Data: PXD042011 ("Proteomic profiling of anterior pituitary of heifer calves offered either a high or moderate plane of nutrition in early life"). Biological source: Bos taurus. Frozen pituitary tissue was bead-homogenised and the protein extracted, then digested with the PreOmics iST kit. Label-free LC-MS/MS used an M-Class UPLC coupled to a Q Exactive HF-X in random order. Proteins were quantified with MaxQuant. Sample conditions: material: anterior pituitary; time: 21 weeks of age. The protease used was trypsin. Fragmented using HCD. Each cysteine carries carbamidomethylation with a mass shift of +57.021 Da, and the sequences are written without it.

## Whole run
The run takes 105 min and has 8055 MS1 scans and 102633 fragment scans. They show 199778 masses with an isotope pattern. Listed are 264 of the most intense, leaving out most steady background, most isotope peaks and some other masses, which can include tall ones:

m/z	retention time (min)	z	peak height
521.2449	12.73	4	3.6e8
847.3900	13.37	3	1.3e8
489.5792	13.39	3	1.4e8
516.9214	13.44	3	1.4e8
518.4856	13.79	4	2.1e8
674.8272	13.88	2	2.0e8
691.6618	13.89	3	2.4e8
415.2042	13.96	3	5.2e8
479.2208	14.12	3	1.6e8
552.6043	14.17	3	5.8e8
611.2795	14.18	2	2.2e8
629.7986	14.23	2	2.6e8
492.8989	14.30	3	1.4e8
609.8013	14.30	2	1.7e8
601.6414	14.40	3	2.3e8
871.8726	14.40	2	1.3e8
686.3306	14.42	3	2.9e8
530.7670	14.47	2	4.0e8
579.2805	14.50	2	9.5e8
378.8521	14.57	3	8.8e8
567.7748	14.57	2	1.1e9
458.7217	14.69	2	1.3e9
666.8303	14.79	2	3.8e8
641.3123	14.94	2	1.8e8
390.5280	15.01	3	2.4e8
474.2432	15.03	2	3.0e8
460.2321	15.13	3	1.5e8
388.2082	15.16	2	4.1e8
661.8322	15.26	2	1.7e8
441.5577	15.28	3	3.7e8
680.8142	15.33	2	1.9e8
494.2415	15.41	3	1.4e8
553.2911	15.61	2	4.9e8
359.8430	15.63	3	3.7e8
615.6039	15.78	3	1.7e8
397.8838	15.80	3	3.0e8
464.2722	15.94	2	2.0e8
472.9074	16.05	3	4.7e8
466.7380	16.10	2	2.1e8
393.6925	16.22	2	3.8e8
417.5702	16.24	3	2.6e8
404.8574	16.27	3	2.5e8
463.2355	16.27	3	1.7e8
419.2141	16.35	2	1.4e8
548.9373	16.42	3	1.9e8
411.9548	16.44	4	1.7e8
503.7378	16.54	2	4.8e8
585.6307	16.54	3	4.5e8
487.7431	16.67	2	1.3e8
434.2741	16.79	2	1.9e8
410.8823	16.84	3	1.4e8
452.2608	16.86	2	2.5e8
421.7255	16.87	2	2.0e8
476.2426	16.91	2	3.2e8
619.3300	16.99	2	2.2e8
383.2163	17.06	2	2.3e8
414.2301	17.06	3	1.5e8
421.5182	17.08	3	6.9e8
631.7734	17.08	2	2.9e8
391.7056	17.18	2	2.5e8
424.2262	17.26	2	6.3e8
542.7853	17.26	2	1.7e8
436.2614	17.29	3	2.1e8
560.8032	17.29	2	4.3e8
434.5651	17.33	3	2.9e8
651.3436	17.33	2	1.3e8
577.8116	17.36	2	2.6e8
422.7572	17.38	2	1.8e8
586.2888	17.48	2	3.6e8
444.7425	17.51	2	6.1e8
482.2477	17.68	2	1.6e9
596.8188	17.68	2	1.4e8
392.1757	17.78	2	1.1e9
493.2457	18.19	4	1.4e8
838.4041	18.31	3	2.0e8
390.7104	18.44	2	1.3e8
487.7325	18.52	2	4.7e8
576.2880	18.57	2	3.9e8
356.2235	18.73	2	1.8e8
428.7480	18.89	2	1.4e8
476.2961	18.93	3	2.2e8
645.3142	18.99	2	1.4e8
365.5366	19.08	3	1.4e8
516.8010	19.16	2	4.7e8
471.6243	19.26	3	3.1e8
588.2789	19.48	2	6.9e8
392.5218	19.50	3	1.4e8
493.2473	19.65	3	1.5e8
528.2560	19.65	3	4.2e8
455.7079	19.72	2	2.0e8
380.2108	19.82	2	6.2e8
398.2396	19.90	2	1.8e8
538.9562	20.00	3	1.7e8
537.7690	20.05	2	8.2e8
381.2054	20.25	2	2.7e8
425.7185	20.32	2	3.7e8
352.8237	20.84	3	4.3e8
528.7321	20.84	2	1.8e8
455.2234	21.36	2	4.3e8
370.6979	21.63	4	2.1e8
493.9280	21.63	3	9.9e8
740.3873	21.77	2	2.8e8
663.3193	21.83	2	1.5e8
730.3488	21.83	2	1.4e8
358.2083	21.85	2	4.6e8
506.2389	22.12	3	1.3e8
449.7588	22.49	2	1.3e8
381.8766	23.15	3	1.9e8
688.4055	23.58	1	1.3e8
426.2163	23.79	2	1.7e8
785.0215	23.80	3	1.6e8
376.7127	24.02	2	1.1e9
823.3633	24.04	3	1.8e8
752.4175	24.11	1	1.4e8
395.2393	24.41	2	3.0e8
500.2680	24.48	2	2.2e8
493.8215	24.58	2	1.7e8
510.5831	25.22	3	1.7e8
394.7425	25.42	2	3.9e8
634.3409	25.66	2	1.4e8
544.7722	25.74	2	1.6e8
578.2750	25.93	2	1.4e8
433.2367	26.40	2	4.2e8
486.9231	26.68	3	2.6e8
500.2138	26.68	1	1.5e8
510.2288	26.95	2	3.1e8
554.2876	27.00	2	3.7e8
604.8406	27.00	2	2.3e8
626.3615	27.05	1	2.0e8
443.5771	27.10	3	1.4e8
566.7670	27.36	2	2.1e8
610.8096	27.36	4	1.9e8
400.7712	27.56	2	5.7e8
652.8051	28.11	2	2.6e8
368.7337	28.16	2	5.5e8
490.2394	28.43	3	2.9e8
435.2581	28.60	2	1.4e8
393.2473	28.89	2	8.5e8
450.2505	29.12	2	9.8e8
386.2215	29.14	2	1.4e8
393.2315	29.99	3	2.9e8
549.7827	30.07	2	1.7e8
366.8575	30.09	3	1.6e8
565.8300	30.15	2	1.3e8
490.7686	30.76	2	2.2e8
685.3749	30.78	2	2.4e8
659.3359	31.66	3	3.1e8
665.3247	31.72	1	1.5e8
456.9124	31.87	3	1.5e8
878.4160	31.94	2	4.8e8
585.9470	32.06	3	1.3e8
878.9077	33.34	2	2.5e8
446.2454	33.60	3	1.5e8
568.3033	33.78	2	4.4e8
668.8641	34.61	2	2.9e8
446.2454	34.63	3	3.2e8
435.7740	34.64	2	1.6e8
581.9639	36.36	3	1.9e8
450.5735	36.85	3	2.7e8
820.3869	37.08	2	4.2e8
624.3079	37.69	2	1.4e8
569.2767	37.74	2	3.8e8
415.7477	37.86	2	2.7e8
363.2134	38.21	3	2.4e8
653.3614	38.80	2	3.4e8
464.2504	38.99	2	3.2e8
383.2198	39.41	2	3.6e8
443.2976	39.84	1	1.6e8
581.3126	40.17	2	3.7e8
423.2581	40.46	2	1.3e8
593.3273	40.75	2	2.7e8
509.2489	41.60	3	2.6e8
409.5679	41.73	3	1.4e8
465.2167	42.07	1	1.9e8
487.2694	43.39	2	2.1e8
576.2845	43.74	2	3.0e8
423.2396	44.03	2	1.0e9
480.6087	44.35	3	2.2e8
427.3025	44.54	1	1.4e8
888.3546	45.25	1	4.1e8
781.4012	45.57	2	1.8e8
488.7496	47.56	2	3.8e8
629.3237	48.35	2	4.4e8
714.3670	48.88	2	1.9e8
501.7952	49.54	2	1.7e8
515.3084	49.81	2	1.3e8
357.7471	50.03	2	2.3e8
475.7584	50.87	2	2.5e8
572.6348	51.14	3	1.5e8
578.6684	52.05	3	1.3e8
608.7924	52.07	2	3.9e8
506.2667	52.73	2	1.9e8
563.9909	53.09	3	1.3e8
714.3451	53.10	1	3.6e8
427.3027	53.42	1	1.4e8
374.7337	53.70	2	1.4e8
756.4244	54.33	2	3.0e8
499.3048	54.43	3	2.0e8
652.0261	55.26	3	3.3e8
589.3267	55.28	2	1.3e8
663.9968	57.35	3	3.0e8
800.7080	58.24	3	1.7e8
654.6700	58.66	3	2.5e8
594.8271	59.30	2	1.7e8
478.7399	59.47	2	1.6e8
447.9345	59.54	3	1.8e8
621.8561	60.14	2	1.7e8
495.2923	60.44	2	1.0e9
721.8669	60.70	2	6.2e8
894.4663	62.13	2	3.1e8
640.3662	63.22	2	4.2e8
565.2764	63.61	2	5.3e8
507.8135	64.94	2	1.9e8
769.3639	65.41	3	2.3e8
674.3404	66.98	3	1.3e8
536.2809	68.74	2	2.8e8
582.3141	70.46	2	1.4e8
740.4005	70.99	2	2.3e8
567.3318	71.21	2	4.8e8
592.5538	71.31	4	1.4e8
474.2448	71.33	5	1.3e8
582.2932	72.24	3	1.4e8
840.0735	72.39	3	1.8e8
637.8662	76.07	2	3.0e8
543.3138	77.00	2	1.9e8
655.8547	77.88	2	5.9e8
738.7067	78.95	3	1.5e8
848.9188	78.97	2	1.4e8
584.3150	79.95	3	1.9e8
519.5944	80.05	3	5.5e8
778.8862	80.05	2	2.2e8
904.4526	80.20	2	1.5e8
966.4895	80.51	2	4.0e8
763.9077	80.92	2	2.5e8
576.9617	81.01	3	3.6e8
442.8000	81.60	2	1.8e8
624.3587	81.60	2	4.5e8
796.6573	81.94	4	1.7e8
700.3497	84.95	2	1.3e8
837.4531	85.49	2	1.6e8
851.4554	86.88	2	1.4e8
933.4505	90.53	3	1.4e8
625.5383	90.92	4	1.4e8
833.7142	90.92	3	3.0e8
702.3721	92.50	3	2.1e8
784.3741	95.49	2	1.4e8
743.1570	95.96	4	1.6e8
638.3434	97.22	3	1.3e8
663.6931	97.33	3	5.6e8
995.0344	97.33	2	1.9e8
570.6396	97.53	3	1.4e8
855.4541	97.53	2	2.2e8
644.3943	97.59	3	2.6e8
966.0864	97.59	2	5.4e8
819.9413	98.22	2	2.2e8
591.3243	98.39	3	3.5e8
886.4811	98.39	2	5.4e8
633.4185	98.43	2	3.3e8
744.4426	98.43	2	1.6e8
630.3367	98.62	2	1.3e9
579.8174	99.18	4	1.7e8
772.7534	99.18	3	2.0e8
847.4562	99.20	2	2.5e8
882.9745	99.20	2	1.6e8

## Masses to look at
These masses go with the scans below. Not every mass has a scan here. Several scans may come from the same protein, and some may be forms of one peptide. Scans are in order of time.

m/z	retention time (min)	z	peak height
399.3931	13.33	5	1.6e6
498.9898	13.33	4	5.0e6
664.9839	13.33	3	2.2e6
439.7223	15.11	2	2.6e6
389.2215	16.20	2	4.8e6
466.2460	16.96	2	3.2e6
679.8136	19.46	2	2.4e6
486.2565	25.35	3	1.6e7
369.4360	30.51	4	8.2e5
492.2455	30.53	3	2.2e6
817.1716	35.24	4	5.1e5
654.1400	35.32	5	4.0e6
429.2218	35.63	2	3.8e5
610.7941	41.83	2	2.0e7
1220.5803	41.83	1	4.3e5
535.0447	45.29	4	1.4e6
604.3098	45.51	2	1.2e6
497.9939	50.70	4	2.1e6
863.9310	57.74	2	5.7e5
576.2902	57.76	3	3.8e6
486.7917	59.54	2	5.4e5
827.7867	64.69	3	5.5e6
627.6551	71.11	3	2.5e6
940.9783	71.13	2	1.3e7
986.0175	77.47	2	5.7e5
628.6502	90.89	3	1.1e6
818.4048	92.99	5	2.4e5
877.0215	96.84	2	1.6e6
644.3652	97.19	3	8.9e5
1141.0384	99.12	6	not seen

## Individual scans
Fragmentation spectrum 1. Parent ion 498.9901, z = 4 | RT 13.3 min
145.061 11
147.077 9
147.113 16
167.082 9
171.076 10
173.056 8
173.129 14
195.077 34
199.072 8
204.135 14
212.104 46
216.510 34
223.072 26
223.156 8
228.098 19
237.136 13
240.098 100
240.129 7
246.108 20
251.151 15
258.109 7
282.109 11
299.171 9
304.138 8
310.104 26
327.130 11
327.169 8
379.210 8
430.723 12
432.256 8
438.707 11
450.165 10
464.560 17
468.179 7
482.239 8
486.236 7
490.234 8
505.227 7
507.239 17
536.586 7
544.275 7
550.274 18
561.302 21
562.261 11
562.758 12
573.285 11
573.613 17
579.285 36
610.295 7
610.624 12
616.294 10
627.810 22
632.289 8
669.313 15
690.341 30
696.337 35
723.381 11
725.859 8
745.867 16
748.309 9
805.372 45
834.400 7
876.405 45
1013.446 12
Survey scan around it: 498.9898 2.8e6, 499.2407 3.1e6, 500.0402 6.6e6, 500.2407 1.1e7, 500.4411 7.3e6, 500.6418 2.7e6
First choice: EQSGTVHLQHADEEREK, probability 99%
Protein: Nuclear pore glycoprotein p62 (NUP62, A0A3Q1M9H9)
Peak identities:
145.061 11 int SG
147.077 9 unassigned
147.113 16 y1
167.082 9 unassigned
171.076 10 unassigned
173.056 8 unassigned
173.129 14 unassigned
195.077 34 unassigned
199.072 8 unassigned
204.135 14 unassigned
212.104 46 unassigned
216.510 34 unassigned
223.072 26 unassigned
223.156 8 int HL-CO
228.098 19 int SGT-H2O
237.136 13 int VH
240.098 100 b2-H2O
240.129 7 unassigned
246.108 20 int SGT
251.151 15 int HL
258.109 7 b2
282.109 11 unassigned
299.171 9 unassigned
304.138 8 unassigned
310.104 26 unassigned
327.130 11 b3-H2O
327.169 8 unassigned
379.210 8 int HLQ
430.723 12 unassigned
432.256 8 y3
438.707 11 y7++
450.165 10 unassigned
464.560 17 y11+++
468.179 7 unassigned
482.239 8 unassigned
486.236 7 unassigned
490.234 8 unassigned
505.227 7 unassigned
507.239 17 y8++
536.586 7 unassigned
544.275 7 y4-NH3
550.274 18 y14+++
561.302 21 y4
562.261 11 y9-H2O++
562.758 12 y9-NH3++
573.285 11 unassigned
573.613 17 unassigned
579.285 36 y15+++
610.295 7 unassigned
610.624 12 unassigned
616.294 10 unassigned
627.810 22 y10++
632.289 8 unassigned
669.313 15 unassigned
690.341 30 y5
696.337 35 y11++
723.381 11 unassigned
725.859 8 unassigned
745.867 16 y12++
748.309 9 unassigned
805.372 45 y6
834.400 7 unassigned
876.405 45 y7
1013.446 12 unassigned

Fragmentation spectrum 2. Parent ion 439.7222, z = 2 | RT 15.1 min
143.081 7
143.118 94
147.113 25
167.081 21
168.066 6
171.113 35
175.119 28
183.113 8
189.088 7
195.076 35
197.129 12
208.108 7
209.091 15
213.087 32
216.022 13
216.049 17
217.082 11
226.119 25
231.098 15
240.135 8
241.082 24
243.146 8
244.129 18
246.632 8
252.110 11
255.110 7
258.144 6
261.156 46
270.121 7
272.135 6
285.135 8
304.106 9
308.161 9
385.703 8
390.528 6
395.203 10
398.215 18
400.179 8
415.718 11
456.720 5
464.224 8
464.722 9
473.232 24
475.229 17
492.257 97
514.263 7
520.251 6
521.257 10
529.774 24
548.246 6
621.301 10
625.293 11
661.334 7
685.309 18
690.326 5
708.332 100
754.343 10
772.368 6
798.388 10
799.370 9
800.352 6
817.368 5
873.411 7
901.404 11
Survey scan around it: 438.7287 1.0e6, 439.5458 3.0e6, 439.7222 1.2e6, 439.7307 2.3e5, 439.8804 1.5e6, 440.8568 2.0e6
First choice: AVSEPGYR, probability 98%
Protein: Rhomboid domain-containing protein 2 (RHBDD2, G3N1D6)
Peak identities:
143.081 7 unassigned
143.118 94 a2
147.113 25 unassigned
167.081 21 unassigned
168.066 6 unassigned
171.113 35 b2
175.119 28 y1
183.113 8 unassigned
189.088 7 unassigned
195.076 35 unassigned
197.129 12 unassigned
208.108 7 unassigned
209.091 15 unassigned
213.087 32 unassigned
216.022 13 unassigned
216.049 17 unassigned
217.082 11 unassigned
226.119 25 unassigned
231.098 15 unassigned
240.135 8 b3-H2O
241.082 24 unassigned
243.146 8 unassigned
244.129 18 unassigned
246.632 8 y4++
252.110 11 unassigned
255.110 7 unassigned
258.144 6 b3
261.156 46 unassigned
270.121 7 unassigned
272.135 6 unassigned
285.135 8 unassigned
304.106 9 unassigned
308.161 9 unassigned
385.703 8 unassigned
390.528 6 unassigned
395.203 10 y3
398.215 18 unassigned
400.179 8 unassigned
415.718 11 unassigned
456.720 5 unassigned
464.224 8 unassigned
464.722 9 unassigned
473.232 24 unassigned
475.229 17 y4-NH3
492.257 97 y4
514.263 7 unassigned
520.251 6 unassigned
521.257 10 unassigned
529.774 24 unassigned
548.246 6 unassigned
621.301 10 y5
625.293 11 unassigned
661.334 7 unassigned
685.309 18 unassigned
690.326 5 y6-H2O
708.332 100 y6
754.343 10 unassigned
772.368 6 unassigned
798.388 10 unassigned
799.370 9 unassigned
800.352 6 unassigned
817.368 5 unassigned
873.411 7 unassigned
901.404 11 unassigned

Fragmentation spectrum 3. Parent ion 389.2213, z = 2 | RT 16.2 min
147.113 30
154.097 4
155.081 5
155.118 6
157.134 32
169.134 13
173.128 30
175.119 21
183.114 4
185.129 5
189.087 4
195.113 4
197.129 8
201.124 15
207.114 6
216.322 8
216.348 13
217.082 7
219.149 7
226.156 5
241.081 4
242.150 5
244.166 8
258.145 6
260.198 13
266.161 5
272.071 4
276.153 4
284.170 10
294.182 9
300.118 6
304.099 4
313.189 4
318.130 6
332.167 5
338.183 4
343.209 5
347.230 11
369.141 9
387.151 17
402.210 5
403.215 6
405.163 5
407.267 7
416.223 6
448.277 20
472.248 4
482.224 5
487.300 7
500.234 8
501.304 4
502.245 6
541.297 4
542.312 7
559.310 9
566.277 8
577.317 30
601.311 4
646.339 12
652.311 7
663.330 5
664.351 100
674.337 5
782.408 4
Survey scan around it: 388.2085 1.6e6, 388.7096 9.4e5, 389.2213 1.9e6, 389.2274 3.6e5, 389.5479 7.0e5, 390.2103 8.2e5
First choice: LSETSIK, probability 95%
Protein: LIM domain and actin binding 1 (LIMA1, E1BDU8)
Peak identities:
147.113 30 y1
154.097 4 unassigned
155.081 5 unassigned
155.118 6 unassigned
157.134 32 unassigned
169.134 13 unassigned
173.128 30 a2
175.119 21 unassigned
183.114 4 b2-H2O
185.129 5 unassigned
189.087 4 int TS
195.113 4 unassigned
197.129 8 unassigned
201.124 15 b2
207.114 6 unassigned
216.322 8 unassigned
216.348 13 unassigned
217.082 7 int SE
219.149 7 unassigned
226.156 5 unassigned
241.081 4 unassigned
242.150 5 unassigned
244.166 8 unassigned
258.145 6 unassigned
260.198 13 y2
266.161 5 unassigned
272.071 4 unassigned
276.153 4 unassigned
284.170 10 unassigned
294.182 9 unassigned
300.118 6 int SET-H2O
304.099 4 unassigned
313.189 4 unassigned
318.130 6 int SET
332.167 5 unassigned
338.183 4 unassigned
343.209 5 unassigned
347.230 11 y3
369.141 9 unassigned
387.151 17 unassigned
402.210 5 unassigned
403.215 6 unassigned
405.163 5 int SETS
407.267 7 unassigned
416.223 6 unassigned
448.277 20 y4
472.248 4 unassigned
482.224 5 unassigned
487.300 7 unassigned
500.234 8 b5-H2O
501.304 4 unassigned
502.245 6 unassigned
541.297 4 unassigned
542.312 7 unassigned
559.310 9 y5-H2O
566.277 8 unassigned
577.317 30 y5
601.311 4 unassigned
646.339 12 y6-H2O
652.311 7 unassigned
663.330 5 unassigned
664.351 100 y6
674.337 5 unassigned
782.408 4 unassigned

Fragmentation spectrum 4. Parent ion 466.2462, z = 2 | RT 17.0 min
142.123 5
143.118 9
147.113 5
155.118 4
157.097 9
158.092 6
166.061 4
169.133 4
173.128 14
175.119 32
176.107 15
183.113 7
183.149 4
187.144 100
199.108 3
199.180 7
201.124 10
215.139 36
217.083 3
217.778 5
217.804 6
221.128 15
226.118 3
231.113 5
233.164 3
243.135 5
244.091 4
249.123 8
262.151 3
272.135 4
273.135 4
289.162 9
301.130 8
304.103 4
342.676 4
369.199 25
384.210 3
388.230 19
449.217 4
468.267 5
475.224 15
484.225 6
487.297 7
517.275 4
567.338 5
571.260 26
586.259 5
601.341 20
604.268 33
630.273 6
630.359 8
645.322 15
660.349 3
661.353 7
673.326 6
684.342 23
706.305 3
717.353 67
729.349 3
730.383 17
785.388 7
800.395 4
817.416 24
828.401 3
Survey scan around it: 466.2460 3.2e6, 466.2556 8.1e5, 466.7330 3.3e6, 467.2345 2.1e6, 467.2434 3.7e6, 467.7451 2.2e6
First choice: TLIENGER, probability 95%
Protein: Nuclear pore glycoprotein p62 (NUP62, A0A3Q1M9H9)
Peak identities:
142.123 5 unassigned
143.118 9 unassigned
147.113 5 unassigned
155.118 4 unassigned
157.097 9 unassigned
158.092 6 y1-NH3
166.061 4 unassigned
169.133 4 unassigned
173.128 14 unassigned
175.119 32 y1
176.107 15 unassigned
183.113 7 unassigned
183.149 4 unassigned
187.144 100 a2
199.108 3 unassigned
199.180 7 unassigned
201.124 10 unassigned
215.139 36 b2
217.083 3 unassigned
217.778 5 unassigned
217.804 6 unassigned
221.128 15 unassigned
226.118 3 unassigned
231.113 5 unassigned
233.164 3 unassigned
243.135 5 unassigned
244.091 4 unassigned
249.123 8 unassigned
262.151 3 unassigned
272.135 4 unassigned
273.135 4 unassigned
289.162 9 unassigned
301.130 8 unassigned
304.103 4 unassigned
342.676 4 unassigned
369.199 25 unassigned
384.210 3 unassigned
388.230 19 unassigned
449.217 4 unassigned
468.267 5 unassigned
475.224 15 y4
484.225 6 unassigned
487.297 7 unassigned
517.275 4 unassigned
567.338 5 unassigned
571.260 26 unassigned
586.259 5 y5-H2O
601.341 20 unassigned
604.268 33 y5
630.273 6 unassigned
630.359 8 unassigned
645.322 15 unassigned
660.349 3 unassigned
661.353 7 unassigned
673.326 6 unassigned
684.342 23 unassigned
706.305 3 unassigned
717.353 67 y6
729.349 3 unassigned
730.383 17 unassigned
785.388 7 unassigned
800.395 4 unassigned
817.416 24 unassigned
828.401 3 unassigned
Likely also present: FTISDHGR (2+, m/z 466.73): b2 249.123, y3 369.199, y4 484.225, y5 571.260, y6 684.342, y7 785.388

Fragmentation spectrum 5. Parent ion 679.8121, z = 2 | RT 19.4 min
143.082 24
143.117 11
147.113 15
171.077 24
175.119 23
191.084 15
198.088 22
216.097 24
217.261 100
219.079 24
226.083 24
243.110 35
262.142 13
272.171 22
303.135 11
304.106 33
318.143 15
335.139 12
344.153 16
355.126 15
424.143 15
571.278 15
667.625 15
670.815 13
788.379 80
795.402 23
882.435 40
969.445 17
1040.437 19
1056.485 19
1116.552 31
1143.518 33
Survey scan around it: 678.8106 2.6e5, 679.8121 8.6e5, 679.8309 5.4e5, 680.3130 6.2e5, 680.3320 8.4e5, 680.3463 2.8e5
First choice: QSSSSSYTNELR, probability 99%
Protein: LIM domain and actin binding 1 (LIMA1, E1BDU8)
Peak identities:
143.082 24 unassigned
143.117 11 unassigned
147.113 15 unassigned
171.077 24 unassigned
175.119 23 y1
191.084 15 unassigned
198.088 22 b2-H2O
216.097 24 b2
217.261 100 unassigned
219.079 24 unassigned
226.083 24 unassigned
243.110 35 unassigned
262.142 13 unassigned
272.171 22 unassigned
303.135 11 b3
304.106 33 unassigned
318.143 15 unassigned
335.139 12 unassigned
344.153 16 unassigned
355.126 15 unassigned
424.143 15 unassigned
571.278 15 unassigned
667.625 15 unassigned
670.815 13 precursor-H2O++
788.379 80 unassigned
795.402 23 y6
882.435 40 y7
969.445 17 y8
1040.437 19 unassigned
1056.485 19 y9
1116.552 31 unassigned
1143.518 33 y10

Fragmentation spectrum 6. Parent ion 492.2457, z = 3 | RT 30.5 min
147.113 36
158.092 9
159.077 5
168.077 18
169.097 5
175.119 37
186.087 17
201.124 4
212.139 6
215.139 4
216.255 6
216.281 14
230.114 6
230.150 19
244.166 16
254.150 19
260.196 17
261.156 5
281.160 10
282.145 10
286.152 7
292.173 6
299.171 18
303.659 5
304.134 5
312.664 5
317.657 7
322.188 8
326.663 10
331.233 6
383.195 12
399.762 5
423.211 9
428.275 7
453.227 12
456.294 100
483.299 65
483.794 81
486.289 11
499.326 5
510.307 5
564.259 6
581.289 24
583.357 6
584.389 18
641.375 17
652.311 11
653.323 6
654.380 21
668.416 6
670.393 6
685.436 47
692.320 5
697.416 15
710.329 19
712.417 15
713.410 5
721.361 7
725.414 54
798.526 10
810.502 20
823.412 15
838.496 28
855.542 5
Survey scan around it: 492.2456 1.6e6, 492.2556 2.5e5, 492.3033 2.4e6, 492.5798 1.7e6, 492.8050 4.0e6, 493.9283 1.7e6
First choice: ERHTQLEQMFR, probability 99%
Protein: Ribosome maturation protein SBDS (SBDS, Q3SWZ6)
Peak identities:
147.113 36 unassigned
158.092 9 y1-NH3
159.077 5 unassigned
168.077 18 unassigned
169.097 5 unassigned
175.119 37 y1
186.087 17 unassigned
201.124 4 unassigned
212.139 6 unassigned
215.139 4 unassigned
216.255 6 unassigned
216.281 14 unassigned
230.114 6 unassigned
230.150 19 unassigned
244.166 16 unassigned
254.150 19 unassigned
260.196 17 unassigned
261.156 5 unassigned
281.160 10 unassigned
282.145 10 unassigned
286.152 7 b2
292.173 6 unassigned
299.171 18 unassigned
303.659 5 unassigned
304.134 5 unassigned
312.664 5 unassigned
317.657 7 b5-H2O++
322.188 8 y2
326.663 10 b5++
331.233 6 unassigned
383.195 12 unassigned
399.762 5 unassigned
423.211 9 b3
428.275 7 unassigned
453.227 12 y3
456.294 100 unassigned
483.299 65 unassigned
483.794 81 unassigned
486.289 11 unassigned
499.326 5 unassigned
510.307 5 unassigned
564.259 6 y4-NH3
581.289 24 y4
583.357 6 unassigned
584.389 18 unassigned
641.375 17 unassigned
652.311 11 b5
653.323 6 unassigned
654.380 21 unassigned
668.416 6 unassigned
670.393 6 unassigned
685.436 47 unassigned
692.320 5 y5-H2O
697.416 15 unassigned
710.329 19 y5
712.417 15 unassigned
713.410 5 unassigned
721.361 7 unassigned
725.414 54 unassigned
798.526 10 unassigned
810.502 20 unassigned
823.412 15 y6
838.496 28 unassigned
855.542 5 unassigned

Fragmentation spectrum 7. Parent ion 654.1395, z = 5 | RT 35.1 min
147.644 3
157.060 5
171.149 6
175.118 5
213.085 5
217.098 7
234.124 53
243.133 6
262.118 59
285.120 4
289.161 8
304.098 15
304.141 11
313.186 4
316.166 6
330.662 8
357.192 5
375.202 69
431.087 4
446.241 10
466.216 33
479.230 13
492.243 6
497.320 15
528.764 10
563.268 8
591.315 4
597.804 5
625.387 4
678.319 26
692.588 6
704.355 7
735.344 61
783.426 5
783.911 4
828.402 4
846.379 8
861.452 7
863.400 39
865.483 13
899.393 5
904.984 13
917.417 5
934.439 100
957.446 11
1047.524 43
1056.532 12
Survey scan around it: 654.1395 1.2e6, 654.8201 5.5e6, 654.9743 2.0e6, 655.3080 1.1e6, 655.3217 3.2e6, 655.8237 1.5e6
First choice: HRGDPPPAEVVGSSASGVQADREELVQPRPK via the M+1 peak, probability 90%
Protein: LIM domain and actin binding 1 (LIMA1, E1BDU8)
Peak identities:
147.644 3 unassigned
157.060 5 unassigned
171.149 6 unassigned
175.118 5 unassigned
213.085 5 unassigned
217.098 7 unassigned
234.124 53 unassigned
243.133 6 unassigned
262.118 59 unassigned
285.120 4 unassigned
289.161 8 unassigned
304.098 15 unassigned
304.141 11 unassigned
313.186 4 unassigned
316.166 6 unassigned
330.662 8 b6++
357.192 5 unassigned
375.202 69 unassigned
431.087 4 unassigned
446.241 10 unassigned
466.216 33 b4
479.230 13 b9++
492.243 6 int PPPAE
497.320 15 y4
528.764 10 b10++
563.268 8 b5
591.315 4 int PPPAEV
597.804 5 b12-H2O++
625.387 4 y5
678.319 26 unassigned
692.588 6 unassigned
704.355 7 y20+++
735.344 61 unassigned
783.426 5 y13++
783.911 4 unassigned
828.402 4 b8
846.379 8 unassigned
861.452 7 y15++
863.400 39 unassigned
865.483 13 unassigned
899.393 5 unassigned
904.984 13 y16++
917.417 5 unassigned
934.439 100 unassigned
957.446 11 b9
1047.524 43 y20-NH3++
1056.532 12 b10

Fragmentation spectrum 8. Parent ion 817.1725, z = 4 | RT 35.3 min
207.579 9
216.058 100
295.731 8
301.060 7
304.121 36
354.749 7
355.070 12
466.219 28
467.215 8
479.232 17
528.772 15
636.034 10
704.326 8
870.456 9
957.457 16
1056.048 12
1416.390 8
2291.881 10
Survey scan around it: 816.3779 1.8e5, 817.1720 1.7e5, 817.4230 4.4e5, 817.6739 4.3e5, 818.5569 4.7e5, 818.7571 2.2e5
First choice: HRGDPPPAEVVGSSASGVQADREELVQPRPK, probability 60%
Protein: LIM domain and actin binding 1 (LIMA1, E1BDU8), if the peptide is right
Peak identities:
207.579 9 unassigned
216.058 100 unassigned
295.731 8 unassigned
301.060 7 unassigned
304.121 36 unassigned
354.749 7 unassigned
355.070 12 unassigned
466.219 28 b4
467.215 8 unassigned
479.232 17 b9++
528.772 15 b10++
636.034 10 unassigned
704.326 8 unassigned
870.456 9 unassigned
957.457 16 b9
1056.048 12 y20++
1416.390 8 unassigned
2291.881 10 unassigned

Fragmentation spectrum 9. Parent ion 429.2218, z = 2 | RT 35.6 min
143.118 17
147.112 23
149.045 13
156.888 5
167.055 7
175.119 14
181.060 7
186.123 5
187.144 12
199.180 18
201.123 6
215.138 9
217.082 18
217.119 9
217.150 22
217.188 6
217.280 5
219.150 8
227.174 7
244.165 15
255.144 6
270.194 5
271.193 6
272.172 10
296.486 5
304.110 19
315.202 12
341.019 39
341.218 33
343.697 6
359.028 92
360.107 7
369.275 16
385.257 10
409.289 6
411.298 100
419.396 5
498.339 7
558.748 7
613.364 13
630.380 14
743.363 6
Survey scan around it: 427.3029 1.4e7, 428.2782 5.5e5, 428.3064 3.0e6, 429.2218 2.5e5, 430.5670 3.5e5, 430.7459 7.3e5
First choice: DEDLLPR, probability 90%
Protein: Leucine carboxyl methyltransferase 1 (LCMT1, Q3T0H0)
Peak identities:
143.118 17 unassigned
147.112 23 unassigned
149.045 13 unassigned
156.888 5 unassigned
167.055 7 unassigned
175.119 14 y1
181.060 7 unassigned
186.123 5 unassigned
187.144 12 unassigned
199.180 18 unassigned
201.123 6 unassigned
215.138 9 unassigned
217.082 18 a2
217.119 9 unassigned
217.150 22 unassigned
217.188 6 unassigned
217.280 5 unassigned
219.150 8 unassigned
227.174 7 unassigned
244.165 15 unassigned
255.144 6 y2-NH3
270.194 5 unassigned
271.193 6 unassigned
272.172 10 y2
296.486 5 unassigned
304.110 19 unassigned
315.202 12 unassigned
341.019 39 unassigned
341.218 33 unassigned
343.697 6 unassigned
359.028 92 unassigned
360.107 7 b3
369.275 16 unassigned
385.257 10 y3
409.289 6 unassigned
411.298 100 unassigned
419.396 5 unassigned
498.339 7 y4
558.748 7 unassigned
613.364 13 y5
630.380 14 unassigned
743.363 6 unassigned

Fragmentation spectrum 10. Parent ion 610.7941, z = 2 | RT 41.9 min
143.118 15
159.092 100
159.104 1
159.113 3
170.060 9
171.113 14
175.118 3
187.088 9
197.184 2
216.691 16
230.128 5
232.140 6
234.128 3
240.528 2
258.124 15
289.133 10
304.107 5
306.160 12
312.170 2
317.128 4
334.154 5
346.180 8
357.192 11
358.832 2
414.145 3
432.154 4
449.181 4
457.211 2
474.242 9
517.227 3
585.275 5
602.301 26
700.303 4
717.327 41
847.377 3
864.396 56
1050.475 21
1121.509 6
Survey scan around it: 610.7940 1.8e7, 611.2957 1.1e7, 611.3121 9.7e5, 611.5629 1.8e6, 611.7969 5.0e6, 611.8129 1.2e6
First choice: VAWFDQQNGR, probability 99%
Protein: H1.10 linker histone (H1-10, F1MMU4)
Peak identities:
143.118 15 a2
159.092 100 immonium W
159.104 1 unassigned
159.113 3 unassigned
170.060 9 unassigned
171.113 14 b2
175.118 3 y1
187.088 9 unassigned
197.184 2 unassigned
216.691 16 unassigned
230.128 5 int AW-CO
232.140 6 y2
234.128 3 unassigned
240.528 2 unassigned
258.124 15 int AW
289.133 10 unassigned
304.107 5 unassigned
306.160 12 int WF-CO
312.170 2 unassigned
317.128 4 unassigned
334.154 5 int WF
346.180 8 y3
357.192 11 b3
358.832 2 unassigned
414.145 3 unassigned
432.154 4 unassigned
449.181 4 int WFD
457.211 2 y4-NH3
474.242 9 y4
517.227 3 y8-NH3++
585.275 5 y5-NH3
602.301 26 y5
700.303 4 y6-NH3
717.327 41 y6
847.377 3 unassigned
864.396 56 y7
1050.475 21 y8
1121.509 6 y9

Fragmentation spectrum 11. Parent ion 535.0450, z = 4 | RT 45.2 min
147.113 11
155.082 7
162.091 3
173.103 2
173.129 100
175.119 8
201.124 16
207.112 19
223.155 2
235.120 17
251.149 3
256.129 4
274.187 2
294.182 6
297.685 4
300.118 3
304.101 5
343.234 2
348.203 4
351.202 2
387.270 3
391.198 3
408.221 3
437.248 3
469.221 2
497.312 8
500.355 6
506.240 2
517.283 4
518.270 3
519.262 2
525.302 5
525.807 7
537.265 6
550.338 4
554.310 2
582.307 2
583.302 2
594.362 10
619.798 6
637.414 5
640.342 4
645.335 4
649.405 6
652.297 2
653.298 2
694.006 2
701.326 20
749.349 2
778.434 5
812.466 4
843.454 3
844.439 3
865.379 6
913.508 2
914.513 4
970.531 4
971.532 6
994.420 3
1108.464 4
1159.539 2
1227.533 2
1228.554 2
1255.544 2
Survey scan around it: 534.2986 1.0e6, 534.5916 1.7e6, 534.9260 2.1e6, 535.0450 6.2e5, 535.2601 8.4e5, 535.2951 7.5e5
First choice: SFPHLPGTPRPAPSTPPGPVK, probability 90%
Protein: Microtubule associated protein 7 (MAP7, A0AAF6DLK6)
Peak identities:
147.113 11 y1
155.082 7 unassigned
162.091 3 unassigned
173.103 2 unassigned
173.129 100 unassigned
175.119 8 unassigned
201.124 16 unassigned
207.112 19 a2
223.155 2 unassigned
235.120 17 unassigned
251.149 3 unassigned
256.129 4 unassigned
274.187 2 unassigned
294.182 6 unassigned
297.685 4 y6++
300.118 3 unassigned
304.101 5 unassigned
343.234 2 y3
348.203 4 unassigned
351.202 2 unassigned
387.270 3 unassigned
391.198 3 unassigned
408.221 3 unassigned
437.248 3 unassigned
469.221 2 b4
497.312 8 y5
500.355 6 unassigned
506.240 2 unassigned
517.283 4 unassigned
518.270 3 unassigned
519.262 2 unassigned
525.302 5 unassigned
525.807 7 unassigned
537.265 6 unassigned
550.338 4 unassigned
554.310 2 a5
582.307 2 b5
583.302 2 unassigned
594.362 10 y6
619.798 6 unassigned
637.414 5 unassigned
640.342 4 unassigned
645.335 4 unassigned
649.405 6 unassigned
652.297 2 unassigned
653.298 2 unassigned
694.006 2 unassigned
701.326 20 unassigned
749.349 2 unassigned
778.434 5 y16++
812.466 4 unassigned
843.454 3 unassigned
844.439 3 unassigned
865.379 6 unassigned
913.508 2 unassigned
914.513 4 unassigned
970.531 4 unassigned
971.532 6 unassigned
994.420 3 unassigned
1108.464 4 unassigned
1159.539 2 unassigned
1227.533 2 unassigned
1228.554 2 unassigned
1255.544 2 unassigned

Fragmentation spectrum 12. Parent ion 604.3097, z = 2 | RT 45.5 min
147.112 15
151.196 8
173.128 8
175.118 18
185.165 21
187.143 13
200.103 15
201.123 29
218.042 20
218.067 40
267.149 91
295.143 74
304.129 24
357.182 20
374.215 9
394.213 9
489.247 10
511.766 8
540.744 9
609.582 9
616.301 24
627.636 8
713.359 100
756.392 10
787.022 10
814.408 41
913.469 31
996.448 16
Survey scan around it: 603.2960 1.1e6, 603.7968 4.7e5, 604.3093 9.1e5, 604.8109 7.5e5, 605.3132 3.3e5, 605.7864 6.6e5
First choice: FFVTPPEGSAR, probability 99%
Protein: Microtubule associated protein 7 (MAP7, A0AAF6DLK6)
Peak identities:
147.112 15 unassigned
151.196 8 unassigned
173.128 8 int VT-CO
175.118 18 y1
185.165 21 unassigned
187.143 13 unassigned
200.103 15 unassigned
201.123 29 int VT
218.042 20 unassigned
218.067 40 unassigned
267.149 91 a2
295.143 74 b2
304.129 24 unassigned
357.182 20 y7++
374.215 9 unassigned
394.213 9 b3
489.247 10 unassigned
511.766 8 unassigned
540.744 9 unassigned
609.582 9 unassigned
616.301 24 y6
627.636 8 unassigned
713.359 100 y7
756.392 10 unassigned
787.022 10 unassigned
814.408 41 y8
913.469 31 y9
996.448 16 unassigned

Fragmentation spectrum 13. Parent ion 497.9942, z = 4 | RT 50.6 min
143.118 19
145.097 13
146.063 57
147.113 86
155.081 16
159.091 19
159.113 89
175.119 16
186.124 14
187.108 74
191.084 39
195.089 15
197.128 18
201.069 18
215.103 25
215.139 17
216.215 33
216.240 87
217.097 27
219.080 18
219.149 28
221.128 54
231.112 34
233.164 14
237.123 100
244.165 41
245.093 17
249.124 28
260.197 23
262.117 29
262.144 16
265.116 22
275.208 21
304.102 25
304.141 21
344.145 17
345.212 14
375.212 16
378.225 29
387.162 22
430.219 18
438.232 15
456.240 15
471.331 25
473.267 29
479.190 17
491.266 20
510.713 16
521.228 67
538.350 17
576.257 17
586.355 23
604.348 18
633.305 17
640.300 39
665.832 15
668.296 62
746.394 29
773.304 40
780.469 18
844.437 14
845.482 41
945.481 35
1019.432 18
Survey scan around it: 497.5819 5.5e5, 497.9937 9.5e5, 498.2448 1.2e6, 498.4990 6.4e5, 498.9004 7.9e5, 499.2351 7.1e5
First choice: MSVFGHSM[Oxidation]GGHGALICALK, probability 90%
Protein: S-formylglutathione hydrolase (ESD, Q08E20)
Peak identities:
143.118 19 unassigned
145.097 13 unassigned
146.063 57 unassigned
147.113 86 y1
155.081 16 unassigned
159.091 19 unassigned
159.113 89 unassigned
175.119 16 unassigned
186.124 14 unassigned
187.108 74 unassigned
191.084 39 a2
195.089 15 unassigned
197.128 18 unassigned
201.069 18 b2-H2O
215.103 25 unassigned
215.139 17 unassigned
216.215 33 unassigned
216.240 87 unassigned
217.097 27 unassigned
219.080 18 b2
219.149 28 unassigned
221.128 54 unassigned
231.112 34 unassigned
233.164 14 unassigned
237.123 100 unassigned
244.165 41 unassigned
245.093 17 unassigned
249.124 28 unassigned
260.197 23 y2
262.117 29 unassigned
262.144 16 unassigned
265.116 22 unassigned
275.208 21 unassigned
304.102 25 unassigned
304.141 21 unassigned
344.145 17 unassigned
345.212 14 unassigned
375.212 16 unassigned
378.225 29 unassigned
387.162 22 unassigned
430.219 18 unassigned
438.232 15 unassigned
456.240 15 unassigned
471.331 25 unassigned
473.267 29 unassigned
479.190 17 unassigned
491.266 20 y4
510.713 16 unassigned
521.228 67 unassigned
538.350 17 unassigned
576.257 17 unassigned
586.355 23 unassigned
604.348 18 y5
633.305 17 unassigned
640.300 39 unassigned
665.832 15 y13++
668.296 62 unassigned
746.394 29 unassigned
773.304 40 unassigned
780.469 18 unassigned
844.437 14 unassigned
845.482 41 unassigned
945.481 35 unassigned
1019.432 18 unassigned

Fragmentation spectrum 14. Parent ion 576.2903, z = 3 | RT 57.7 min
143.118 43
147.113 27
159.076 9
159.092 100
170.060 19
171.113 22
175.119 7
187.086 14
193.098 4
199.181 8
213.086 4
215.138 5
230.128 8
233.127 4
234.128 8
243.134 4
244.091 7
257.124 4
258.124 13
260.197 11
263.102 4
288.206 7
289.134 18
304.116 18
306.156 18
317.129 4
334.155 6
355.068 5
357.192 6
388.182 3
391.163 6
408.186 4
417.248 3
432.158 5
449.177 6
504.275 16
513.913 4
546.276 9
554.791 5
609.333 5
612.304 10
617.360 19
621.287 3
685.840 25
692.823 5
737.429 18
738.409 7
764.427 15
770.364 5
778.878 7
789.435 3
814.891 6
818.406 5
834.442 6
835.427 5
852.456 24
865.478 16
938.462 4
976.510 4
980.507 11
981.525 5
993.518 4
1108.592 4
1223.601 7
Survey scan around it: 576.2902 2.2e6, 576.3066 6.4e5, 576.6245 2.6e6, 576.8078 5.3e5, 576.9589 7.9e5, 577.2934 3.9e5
Against scan 10, the neutral mass is about 506.28 Da heavier. The peaks in common include scan 10's b2 and b3. Moved by the same mass: that scan's y3 to 852.456 (y7 here), y4 to 980.507 (y8 here), y6 to 1223.601 (y10 here).
First choice: VAWFDQQN[Deamidated]GRTYLK, probability 95%
Protein: H1.10 linker histone (H1-10, F1MMU4)
Peak identities:
143.118 43 a2
147.113 27 y1
159.076 9 unassigned
159.092 100 immonium W
170.060 19 unassigned
171.113 22 b2
175.119 7 unassigned
187.086 14 unassigned
193.098 4 unassigned
199.181 8 unassigned
213.086 4 unassigned
215.138 5 unassigned
230.128 8 int AW-CO
233.127 4 unassigned
234.128 8 unassigned
243.134 4 unassigned
244.091 7 int DQ
257.124 4 int QQ
258.124 13 int AW
260.197 11 y2
263.102 4 int FD
288.206 7 unassigned
289.134 18 unassigned
304.116 18 unassigned
306.156 18 unassigned
317.129 4 unassigned
334.155 6 int WF
355.068 5 unassigned
357.192 6 b3
388.182 3 unassigned
391.163 6 int FDQ
408.186 4 unassigned
417.248 3 unassigned
432.158 5 unassigned
449.177 6 unassigned
504.275 16 unassigned
513.913 4 unassigned
546.276 9 y9-NH3++
554.791 5 y9++
609.333 5 unassigned
612.304 10 y10++
617.360 19 unassigned
621.287 3 unassigned
685.840 25 y11++
692.823 5 unassigned
737.429 18 y6
738.409 7 unassigned
764.427 15 unassigned
770.364 5 y12-NH3++
778.878 7 y12++
789.435 3 unassigned
814.891 6 unassigned
818.406 5 unassigned
834.442 6 y7-H2O
835.427 5 y7-NH3
852.456 24 y7
865.478 16 unassigned
938.462 4 unassigned
976.510 4 unassigned
980.507 11 y8
981.525 5 unassigned
993.518 4 unassigned
1108.592 4 unassigned
1223.601 7 y10

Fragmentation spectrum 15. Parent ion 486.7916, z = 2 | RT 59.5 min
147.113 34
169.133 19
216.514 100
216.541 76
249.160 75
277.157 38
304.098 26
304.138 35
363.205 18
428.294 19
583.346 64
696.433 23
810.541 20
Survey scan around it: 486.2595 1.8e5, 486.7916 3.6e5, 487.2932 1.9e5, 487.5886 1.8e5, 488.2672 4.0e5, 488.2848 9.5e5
First choice: YLLPPLEK, probability 80%
Protein: Caspase activity and apoptosis inhibitor 1 (CAAP1, Q2T9W9), if the peptide is right
Peak identities:
147.113 34 y1
169.133 19 unassigned
216.514 100 unassigned
216.541 76 unassigned
249.160 75 a2
277.157 38 b2
304.098 26 unassigned
304.138 35 unassigned
363.205 18 unassigned
428.294 19 unassigned
583.346 64 y5
696.433 23 y6
810.541 20 unassigned

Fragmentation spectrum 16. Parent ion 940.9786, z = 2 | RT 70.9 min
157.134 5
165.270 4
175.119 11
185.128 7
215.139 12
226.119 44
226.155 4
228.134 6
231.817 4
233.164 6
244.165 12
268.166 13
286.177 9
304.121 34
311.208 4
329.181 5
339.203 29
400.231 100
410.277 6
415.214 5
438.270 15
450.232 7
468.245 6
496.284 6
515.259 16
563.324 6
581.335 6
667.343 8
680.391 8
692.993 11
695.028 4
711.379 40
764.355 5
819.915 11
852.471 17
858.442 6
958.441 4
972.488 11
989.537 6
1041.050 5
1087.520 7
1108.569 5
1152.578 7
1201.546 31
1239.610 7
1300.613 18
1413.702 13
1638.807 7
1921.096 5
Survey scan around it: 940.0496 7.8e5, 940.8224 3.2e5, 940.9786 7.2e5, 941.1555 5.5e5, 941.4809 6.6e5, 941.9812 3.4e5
First choice: ELPQLVNDNFPVDPQR, probability 99%
Protein: S-formylglutathione hydrolase (ESD, Q08E20)
Peak identities:
157.134 5 unassigned
165.270 4 unassigned
175.119 11 y1
185.128 7 unassigned
215.139 12 a2
226.119 44 int PQ
226.155 4 unassigned
228.134 6 unassigned
231.817 4 unassigned
233.164 6 unassigned
244.165 12 unassigned
268.166 13 unassigned
286.177 9 unassigned
304.121 34 unassigned
311.208 4 unassigned
329.181 5 unassigned
339.203 29 int LPQ
400.231 100 y3
410.277 6 unassigned
415.214 5 unassigned
438.270 15 int PQLV
450.232 7 b4-H2O
468.245 6 b4
496.284 6 unassigned
515.259 16 y4
563.324 6 b5-H2O
581.335 6 b5
667.343 8 int PQLVND
680.391 8 b6
692.993 11 unassigned
695.028 4 unassigned
711.379 40 y6
764.355 5 unassigned
819.915 11 y14++
852.471 17 unassigned
858.442 6 y7
958.441 4 unassigned
972.488 11 y8
989.537 6 unassigned
1041.050 5 unassigned
1087.520 7 y9
1108.569 5 unassigned
1152.578 7 b10-H2O
1201.546 31 y10
1239.610 7 unassigned
1300.613 18 y11
1413.702 13 y12
1638.807 7 y14
1921.096 5 unassigned
Likely also present: LATLNVQGQEFESGGSVIHPLNLHMK (3+, m/z 940.49): b2 185.128, b3 286.177, y3 415.214, y7 852.471, y8 989.537

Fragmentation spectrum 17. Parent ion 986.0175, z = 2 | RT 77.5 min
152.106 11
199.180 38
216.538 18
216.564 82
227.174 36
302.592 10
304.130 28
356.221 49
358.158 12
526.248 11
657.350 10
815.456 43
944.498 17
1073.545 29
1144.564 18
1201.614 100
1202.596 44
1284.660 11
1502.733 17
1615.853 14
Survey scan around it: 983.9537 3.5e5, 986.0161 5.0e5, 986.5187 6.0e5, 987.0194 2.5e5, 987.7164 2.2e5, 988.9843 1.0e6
First choice: LLEIDSVGAEEPLETSLR, probability 90%
Protein: Platelet-derived growth factor subunit A (PDGFA, Q2KJ15)
Peak identities:
152.106 11 unassigned
199.180 38 a2
216.538 18 unassigned
216.564 82 unassigned
227.174 36 b2
302.592 10 unassigned
304.130 28 unassigned
356.221 49 b3
358.158 12 int EID
526.248 11 unassigned
657.350 10 unassigned
815.456 43 y7
944.498 17 y8
1073.545 29 y9
1144.564 18 y10
1201.614 100 y11
1202.596 44 unassigned
1284.660 11 unassigned
1502.733 17 y14
1615.853 14 unassigned

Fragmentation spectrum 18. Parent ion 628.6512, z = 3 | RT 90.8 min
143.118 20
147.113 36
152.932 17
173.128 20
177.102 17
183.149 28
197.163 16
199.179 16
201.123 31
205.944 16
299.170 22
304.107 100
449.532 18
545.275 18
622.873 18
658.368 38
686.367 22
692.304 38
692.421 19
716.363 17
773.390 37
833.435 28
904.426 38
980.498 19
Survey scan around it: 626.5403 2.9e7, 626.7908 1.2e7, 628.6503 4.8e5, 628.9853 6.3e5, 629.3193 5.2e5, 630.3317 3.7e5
First choice: KLSVEEFFMDLHNFK, probability 99%
Protein: DIAPH1 protein (A0ABI0P1R2)
Peak identities:
143.118 20 unassigned
147.113 36 y1
152.932 17 unassigned
173.128 20 unassigned
177.102 17 unassigned
183.149 28 unassigned
197.163 16 unassigned
199.179 16 unassigned
201.123 31 unassigned
205.944 16 unassigned
299.170 22 unassigned
304.107 100 unassigned
449.532 18 unassigned
545.275 18 y4
622.873 18 unassigned
658.368 38 y5
686.367 22 b6
692.304 38 unassigned
692.421 19 unassigned
716.363 17 unassigned
773.390 37 y6
833.435 28 b7
904.426 38 y7
980.498 19 b8

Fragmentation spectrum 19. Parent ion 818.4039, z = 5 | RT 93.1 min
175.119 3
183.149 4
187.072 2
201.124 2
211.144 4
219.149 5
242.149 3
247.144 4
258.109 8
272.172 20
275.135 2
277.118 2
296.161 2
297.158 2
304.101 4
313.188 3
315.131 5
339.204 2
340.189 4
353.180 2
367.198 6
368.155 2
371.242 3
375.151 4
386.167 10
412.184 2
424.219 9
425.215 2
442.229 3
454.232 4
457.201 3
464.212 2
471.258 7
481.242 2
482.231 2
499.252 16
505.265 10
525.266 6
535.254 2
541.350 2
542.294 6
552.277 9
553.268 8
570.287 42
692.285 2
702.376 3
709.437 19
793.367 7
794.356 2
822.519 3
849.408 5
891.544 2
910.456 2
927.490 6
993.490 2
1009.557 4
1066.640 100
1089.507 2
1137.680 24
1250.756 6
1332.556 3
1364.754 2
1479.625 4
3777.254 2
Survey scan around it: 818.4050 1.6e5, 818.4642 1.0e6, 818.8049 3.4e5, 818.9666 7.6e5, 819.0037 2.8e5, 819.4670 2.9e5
First choice: no confident match
A peptide near this m/z would explain some peaks: AGEQLAPFLPQLVPR (2+, m/z 818.46): y1 175.119, b3 258.109, y2 272.172, y3 371.242, b4 386.167, b5 499.252, b6 570.287, y6 709.437, y7 822.519, b9 927.490, y9 1066.640, y10 1137.680, y11 1250.756, b13 1364.754

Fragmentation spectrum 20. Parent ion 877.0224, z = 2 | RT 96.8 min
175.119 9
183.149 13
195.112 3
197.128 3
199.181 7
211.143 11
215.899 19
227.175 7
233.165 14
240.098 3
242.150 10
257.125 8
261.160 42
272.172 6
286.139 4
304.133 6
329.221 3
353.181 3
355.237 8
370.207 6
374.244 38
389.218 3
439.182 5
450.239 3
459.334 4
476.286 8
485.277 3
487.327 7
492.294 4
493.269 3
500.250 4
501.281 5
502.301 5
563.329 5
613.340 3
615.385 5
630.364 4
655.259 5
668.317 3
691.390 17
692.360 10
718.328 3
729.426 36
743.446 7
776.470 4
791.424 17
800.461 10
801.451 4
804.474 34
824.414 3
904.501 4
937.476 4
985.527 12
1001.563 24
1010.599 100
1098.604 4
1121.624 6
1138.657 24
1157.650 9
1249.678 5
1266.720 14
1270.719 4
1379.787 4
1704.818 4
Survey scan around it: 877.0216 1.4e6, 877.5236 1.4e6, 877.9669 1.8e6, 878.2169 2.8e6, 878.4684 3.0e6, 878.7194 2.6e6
First choice: LFLLQQPLAPSGLSLR, probability 99%
Protein: Rhomboid domain-containing protein 2 (RHBDD2, G3N1D6)
Peak identities:
175.119 9 y1
183.149 13 int PL-CO
195.112 3 unassigned
197.128 3 unassigned
199.181 7 unassigned
211.143 11 int PL
215.899 19 unassigned
227.175 7 unassigned
233.165 14 a2
240.098 3 unassigned
242.150 10 int LQ
257.125 8 int QQ
261.160 42 b2
272.172 6 unassigned
286.139 4 unassigned
304.133 6 unassigned
329.221 3 unassigned
353.181 3 unassigned
355.237 8 unassigned
370.207 6 int LQQ
374.244 38 b3
389.218 3 unassigned
439.182 5 unassigned
450.239 3 unassigned
459.334 4 a4
476.286 8 unassigned
485.277 3 unassigned
487.327 7 b4
492.294 4 unassigned
493.269 3 unassigned
500.250 4 unassigned
501.281 5 unassigned
502.301 5 int FLLQ
563.329 5 unassigned
613.340 3 unassigned
615.385 5 b5
630.364 4 unassigned
655.259 5 unassigned
668.317 3 unassigned
691.390 17 unassigned
692.360 10 unassigned
718.328 3 unassigned
729.426 36 y7
743.446 7 b6
776.470 4 unassigned
791.424 17 unassigned
800.461 10 y8
801.451 4 unassigned
804.474 34 unassigned
824.414 3 unassigned
904.501 4 unassigned
937.476 4 unassigned
985.527 12 unassigned
1001.563 24 unassigned
1010.599 100 y10
1098.604 4 unassigned
1121.624 6 y11-NH3
1138.657 24 y11
1157.650 9 unassigned
1249.678 5 y12-NH3
1266.720 14 y12
1270.719 4 unassigned
1379.787 4 unassigned
1704.818 4 unassigned
Likely also present: LIQHAQIPPEDSEIITNMAHLGVPIVTDSTLR (4+, m/z 877.97): b2 227.175, b3 355.237, y4 476.286, b4 492.294, b5 563.329, b6 691.390, y6 692.360, y7 791.424, b7 804.474, y9 1001.563, y11 1157.650

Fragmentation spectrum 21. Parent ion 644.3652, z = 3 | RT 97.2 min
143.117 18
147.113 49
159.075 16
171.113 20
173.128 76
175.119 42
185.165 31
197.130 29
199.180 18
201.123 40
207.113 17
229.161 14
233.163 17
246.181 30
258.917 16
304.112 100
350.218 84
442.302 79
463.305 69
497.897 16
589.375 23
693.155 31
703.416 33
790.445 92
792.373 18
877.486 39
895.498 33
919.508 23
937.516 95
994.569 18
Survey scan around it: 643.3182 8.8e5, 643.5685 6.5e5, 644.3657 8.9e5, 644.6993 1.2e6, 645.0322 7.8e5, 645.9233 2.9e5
First choice: LVHLPSFTVFSNFPVVK, probability 99%
Protein: U3 small nucleolar RNA-associated protein 18 homolog (UTP18, A0AAA9THB3)
Peak identities:
143.117 18 unassigned
147.113 49 y1
159.075 16 unassigned
171.113 20 unassigned
173.128 76 y3++
175.119 42 unassigned
185.165 31 a2
197.130 29 int PV
199.180 18 unassigned
201.123 40 int TV
207.113 17 unassigned
229.161 14 unassigned
233.163 17 unassigned
246.181 30 y2
258.917 16 unassigned
304.112 100 unassigned
350.218 84 b3
442.302 79 y4
463.305 69 b4
497.897 16 unassigned
589.375 23 y5
693.155 31 unassigned
703.416 33 y6
790.445 92 y7
792.373 18 unassigned
877.486 39 b8-H2O
895.498 33 b8
919.508 23 y8-H2O
937.516 95 y8
994.569 18 b9

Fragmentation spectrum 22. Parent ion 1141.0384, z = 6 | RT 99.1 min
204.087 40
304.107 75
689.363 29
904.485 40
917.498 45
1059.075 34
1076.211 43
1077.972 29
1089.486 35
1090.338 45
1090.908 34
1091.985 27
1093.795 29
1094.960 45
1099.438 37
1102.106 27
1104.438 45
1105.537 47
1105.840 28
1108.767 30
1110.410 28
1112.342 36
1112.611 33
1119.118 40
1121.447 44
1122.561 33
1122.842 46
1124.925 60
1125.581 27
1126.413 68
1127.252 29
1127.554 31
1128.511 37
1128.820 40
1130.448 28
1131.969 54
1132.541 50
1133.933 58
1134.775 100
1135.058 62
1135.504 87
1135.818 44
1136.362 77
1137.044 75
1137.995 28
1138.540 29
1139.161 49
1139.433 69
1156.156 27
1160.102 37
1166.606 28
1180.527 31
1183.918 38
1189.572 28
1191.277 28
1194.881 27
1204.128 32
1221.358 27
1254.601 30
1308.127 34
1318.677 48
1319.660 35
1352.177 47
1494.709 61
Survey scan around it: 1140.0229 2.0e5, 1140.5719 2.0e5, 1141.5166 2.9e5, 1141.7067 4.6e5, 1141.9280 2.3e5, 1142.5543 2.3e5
First choice: unknown

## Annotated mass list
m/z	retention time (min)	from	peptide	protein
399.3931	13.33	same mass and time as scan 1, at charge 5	EQSGTVHLQHADEEREK	NUP62
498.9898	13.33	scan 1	EQSGTVHLQHADEEREK	NUP62
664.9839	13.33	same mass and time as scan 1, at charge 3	EQSGTVHLQHADEEREK	NUP62
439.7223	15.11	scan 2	AVSEPGYR	RHBDD2
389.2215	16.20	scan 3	LSETSIK	LIMA1
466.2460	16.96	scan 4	TLIENGER	NUP62
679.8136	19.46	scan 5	QSSSSSYTNELR	LIMA1
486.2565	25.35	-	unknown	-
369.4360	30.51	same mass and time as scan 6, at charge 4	ERHTQLEQMFR	SBDS
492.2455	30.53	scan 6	ERHTQLEQMFR	SBDS
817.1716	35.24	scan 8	HRGDPPPAEVVGSSASGVQADREELVQPRPK (uncertain)	LIMA1, if the peptide is right
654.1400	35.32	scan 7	HRGDPPPAEVVGSSASGVQADREELVQPRPK via the M+1 peak	LIMA1
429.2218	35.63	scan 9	DEDLLPR	LCMT1
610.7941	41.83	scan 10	VAWFDQQNGR	H1-10
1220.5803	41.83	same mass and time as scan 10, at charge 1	VAWFDQQNGR	H1-10
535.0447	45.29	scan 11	SFPHLPGTPRPAPSTPPGPVK	MAP7
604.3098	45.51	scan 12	FFVTPPEGSAR	MAP7
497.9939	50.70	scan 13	MSVFGHSM[Oxidation]GGHGALICALK	ESD
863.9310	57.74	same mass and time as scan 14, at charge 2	VAWFDQQN[Deamidated]GRTYLK	H1-10
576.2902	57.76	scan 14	VAWFDQQN[Deamidated]GRTYLK	H1-10
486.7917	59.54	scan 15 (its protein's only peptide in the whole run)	YLLPPLEK (uncertain)	CAAP1, if the peptide is right (rests on one peptide)
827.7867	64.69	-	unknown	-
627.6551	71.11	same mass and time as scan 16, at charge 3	ELPQLVNDNFPVDPQR	ESD
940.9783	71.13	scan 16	ELPQLVNDNFPVDPQR	ESD
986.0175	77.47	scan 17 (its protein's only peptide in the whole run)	LLEIDSVGAEEPLETSLR	PDGFA (rests on one peptide)
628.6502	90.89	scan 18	KLSVEEFFMDLHNFK	DIAPH1 protein (A0ABI0P1R2)
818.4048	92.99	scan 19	unknown	-
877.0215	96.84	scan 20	LFLLQQPLAPSGLSLR	RHBDD2
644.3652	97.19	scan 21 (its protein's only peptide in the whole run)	LVHLPSFTVFSNFPVVK	UTP18 (rests on one peptide)
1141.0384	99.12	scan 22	unknown	-

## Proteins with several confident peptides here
- Scans 1 and 4: 2 peptides of Nuclear pore glycoprotein p62 (NUP62, A0A3Q1M9H9). These scans cover residues 362-369 and 414-430 of its 520 residues.
- Scans 2 and 20: 2 peptides of Rhomboid domain-containing protein 2 (RHBDD2, G3N1D6). These scans cover residues 2-9 and 36-51 of its 364 residues.
- Scans 3, 5 and 7: 3 peptides of LIM domain and actin binding 1 (LIMA1, E1BDU8). These scans cover residues 99-129, 262-268 and 281-292 of its 761 residues. Scan 8 may belong here too.
- Scans 10 and 14: 2 peptides of H1.10 linker histone (H1-10, F1MMU4). These scans cover residues 213-226 of its 350 residues.
- Scans 11 and 12: 2 peptides of Microtubule associated protein 7 (MAP7, A0AAF6DLK6). These scans cover residues 305-315 and 367-387 of its 770 residues.
- Scans 13 and 16: 2 peptides of S-formylglutathione hydrolase (ESD, Q08E20). These scans cover residues 127-161 of its 282 residues.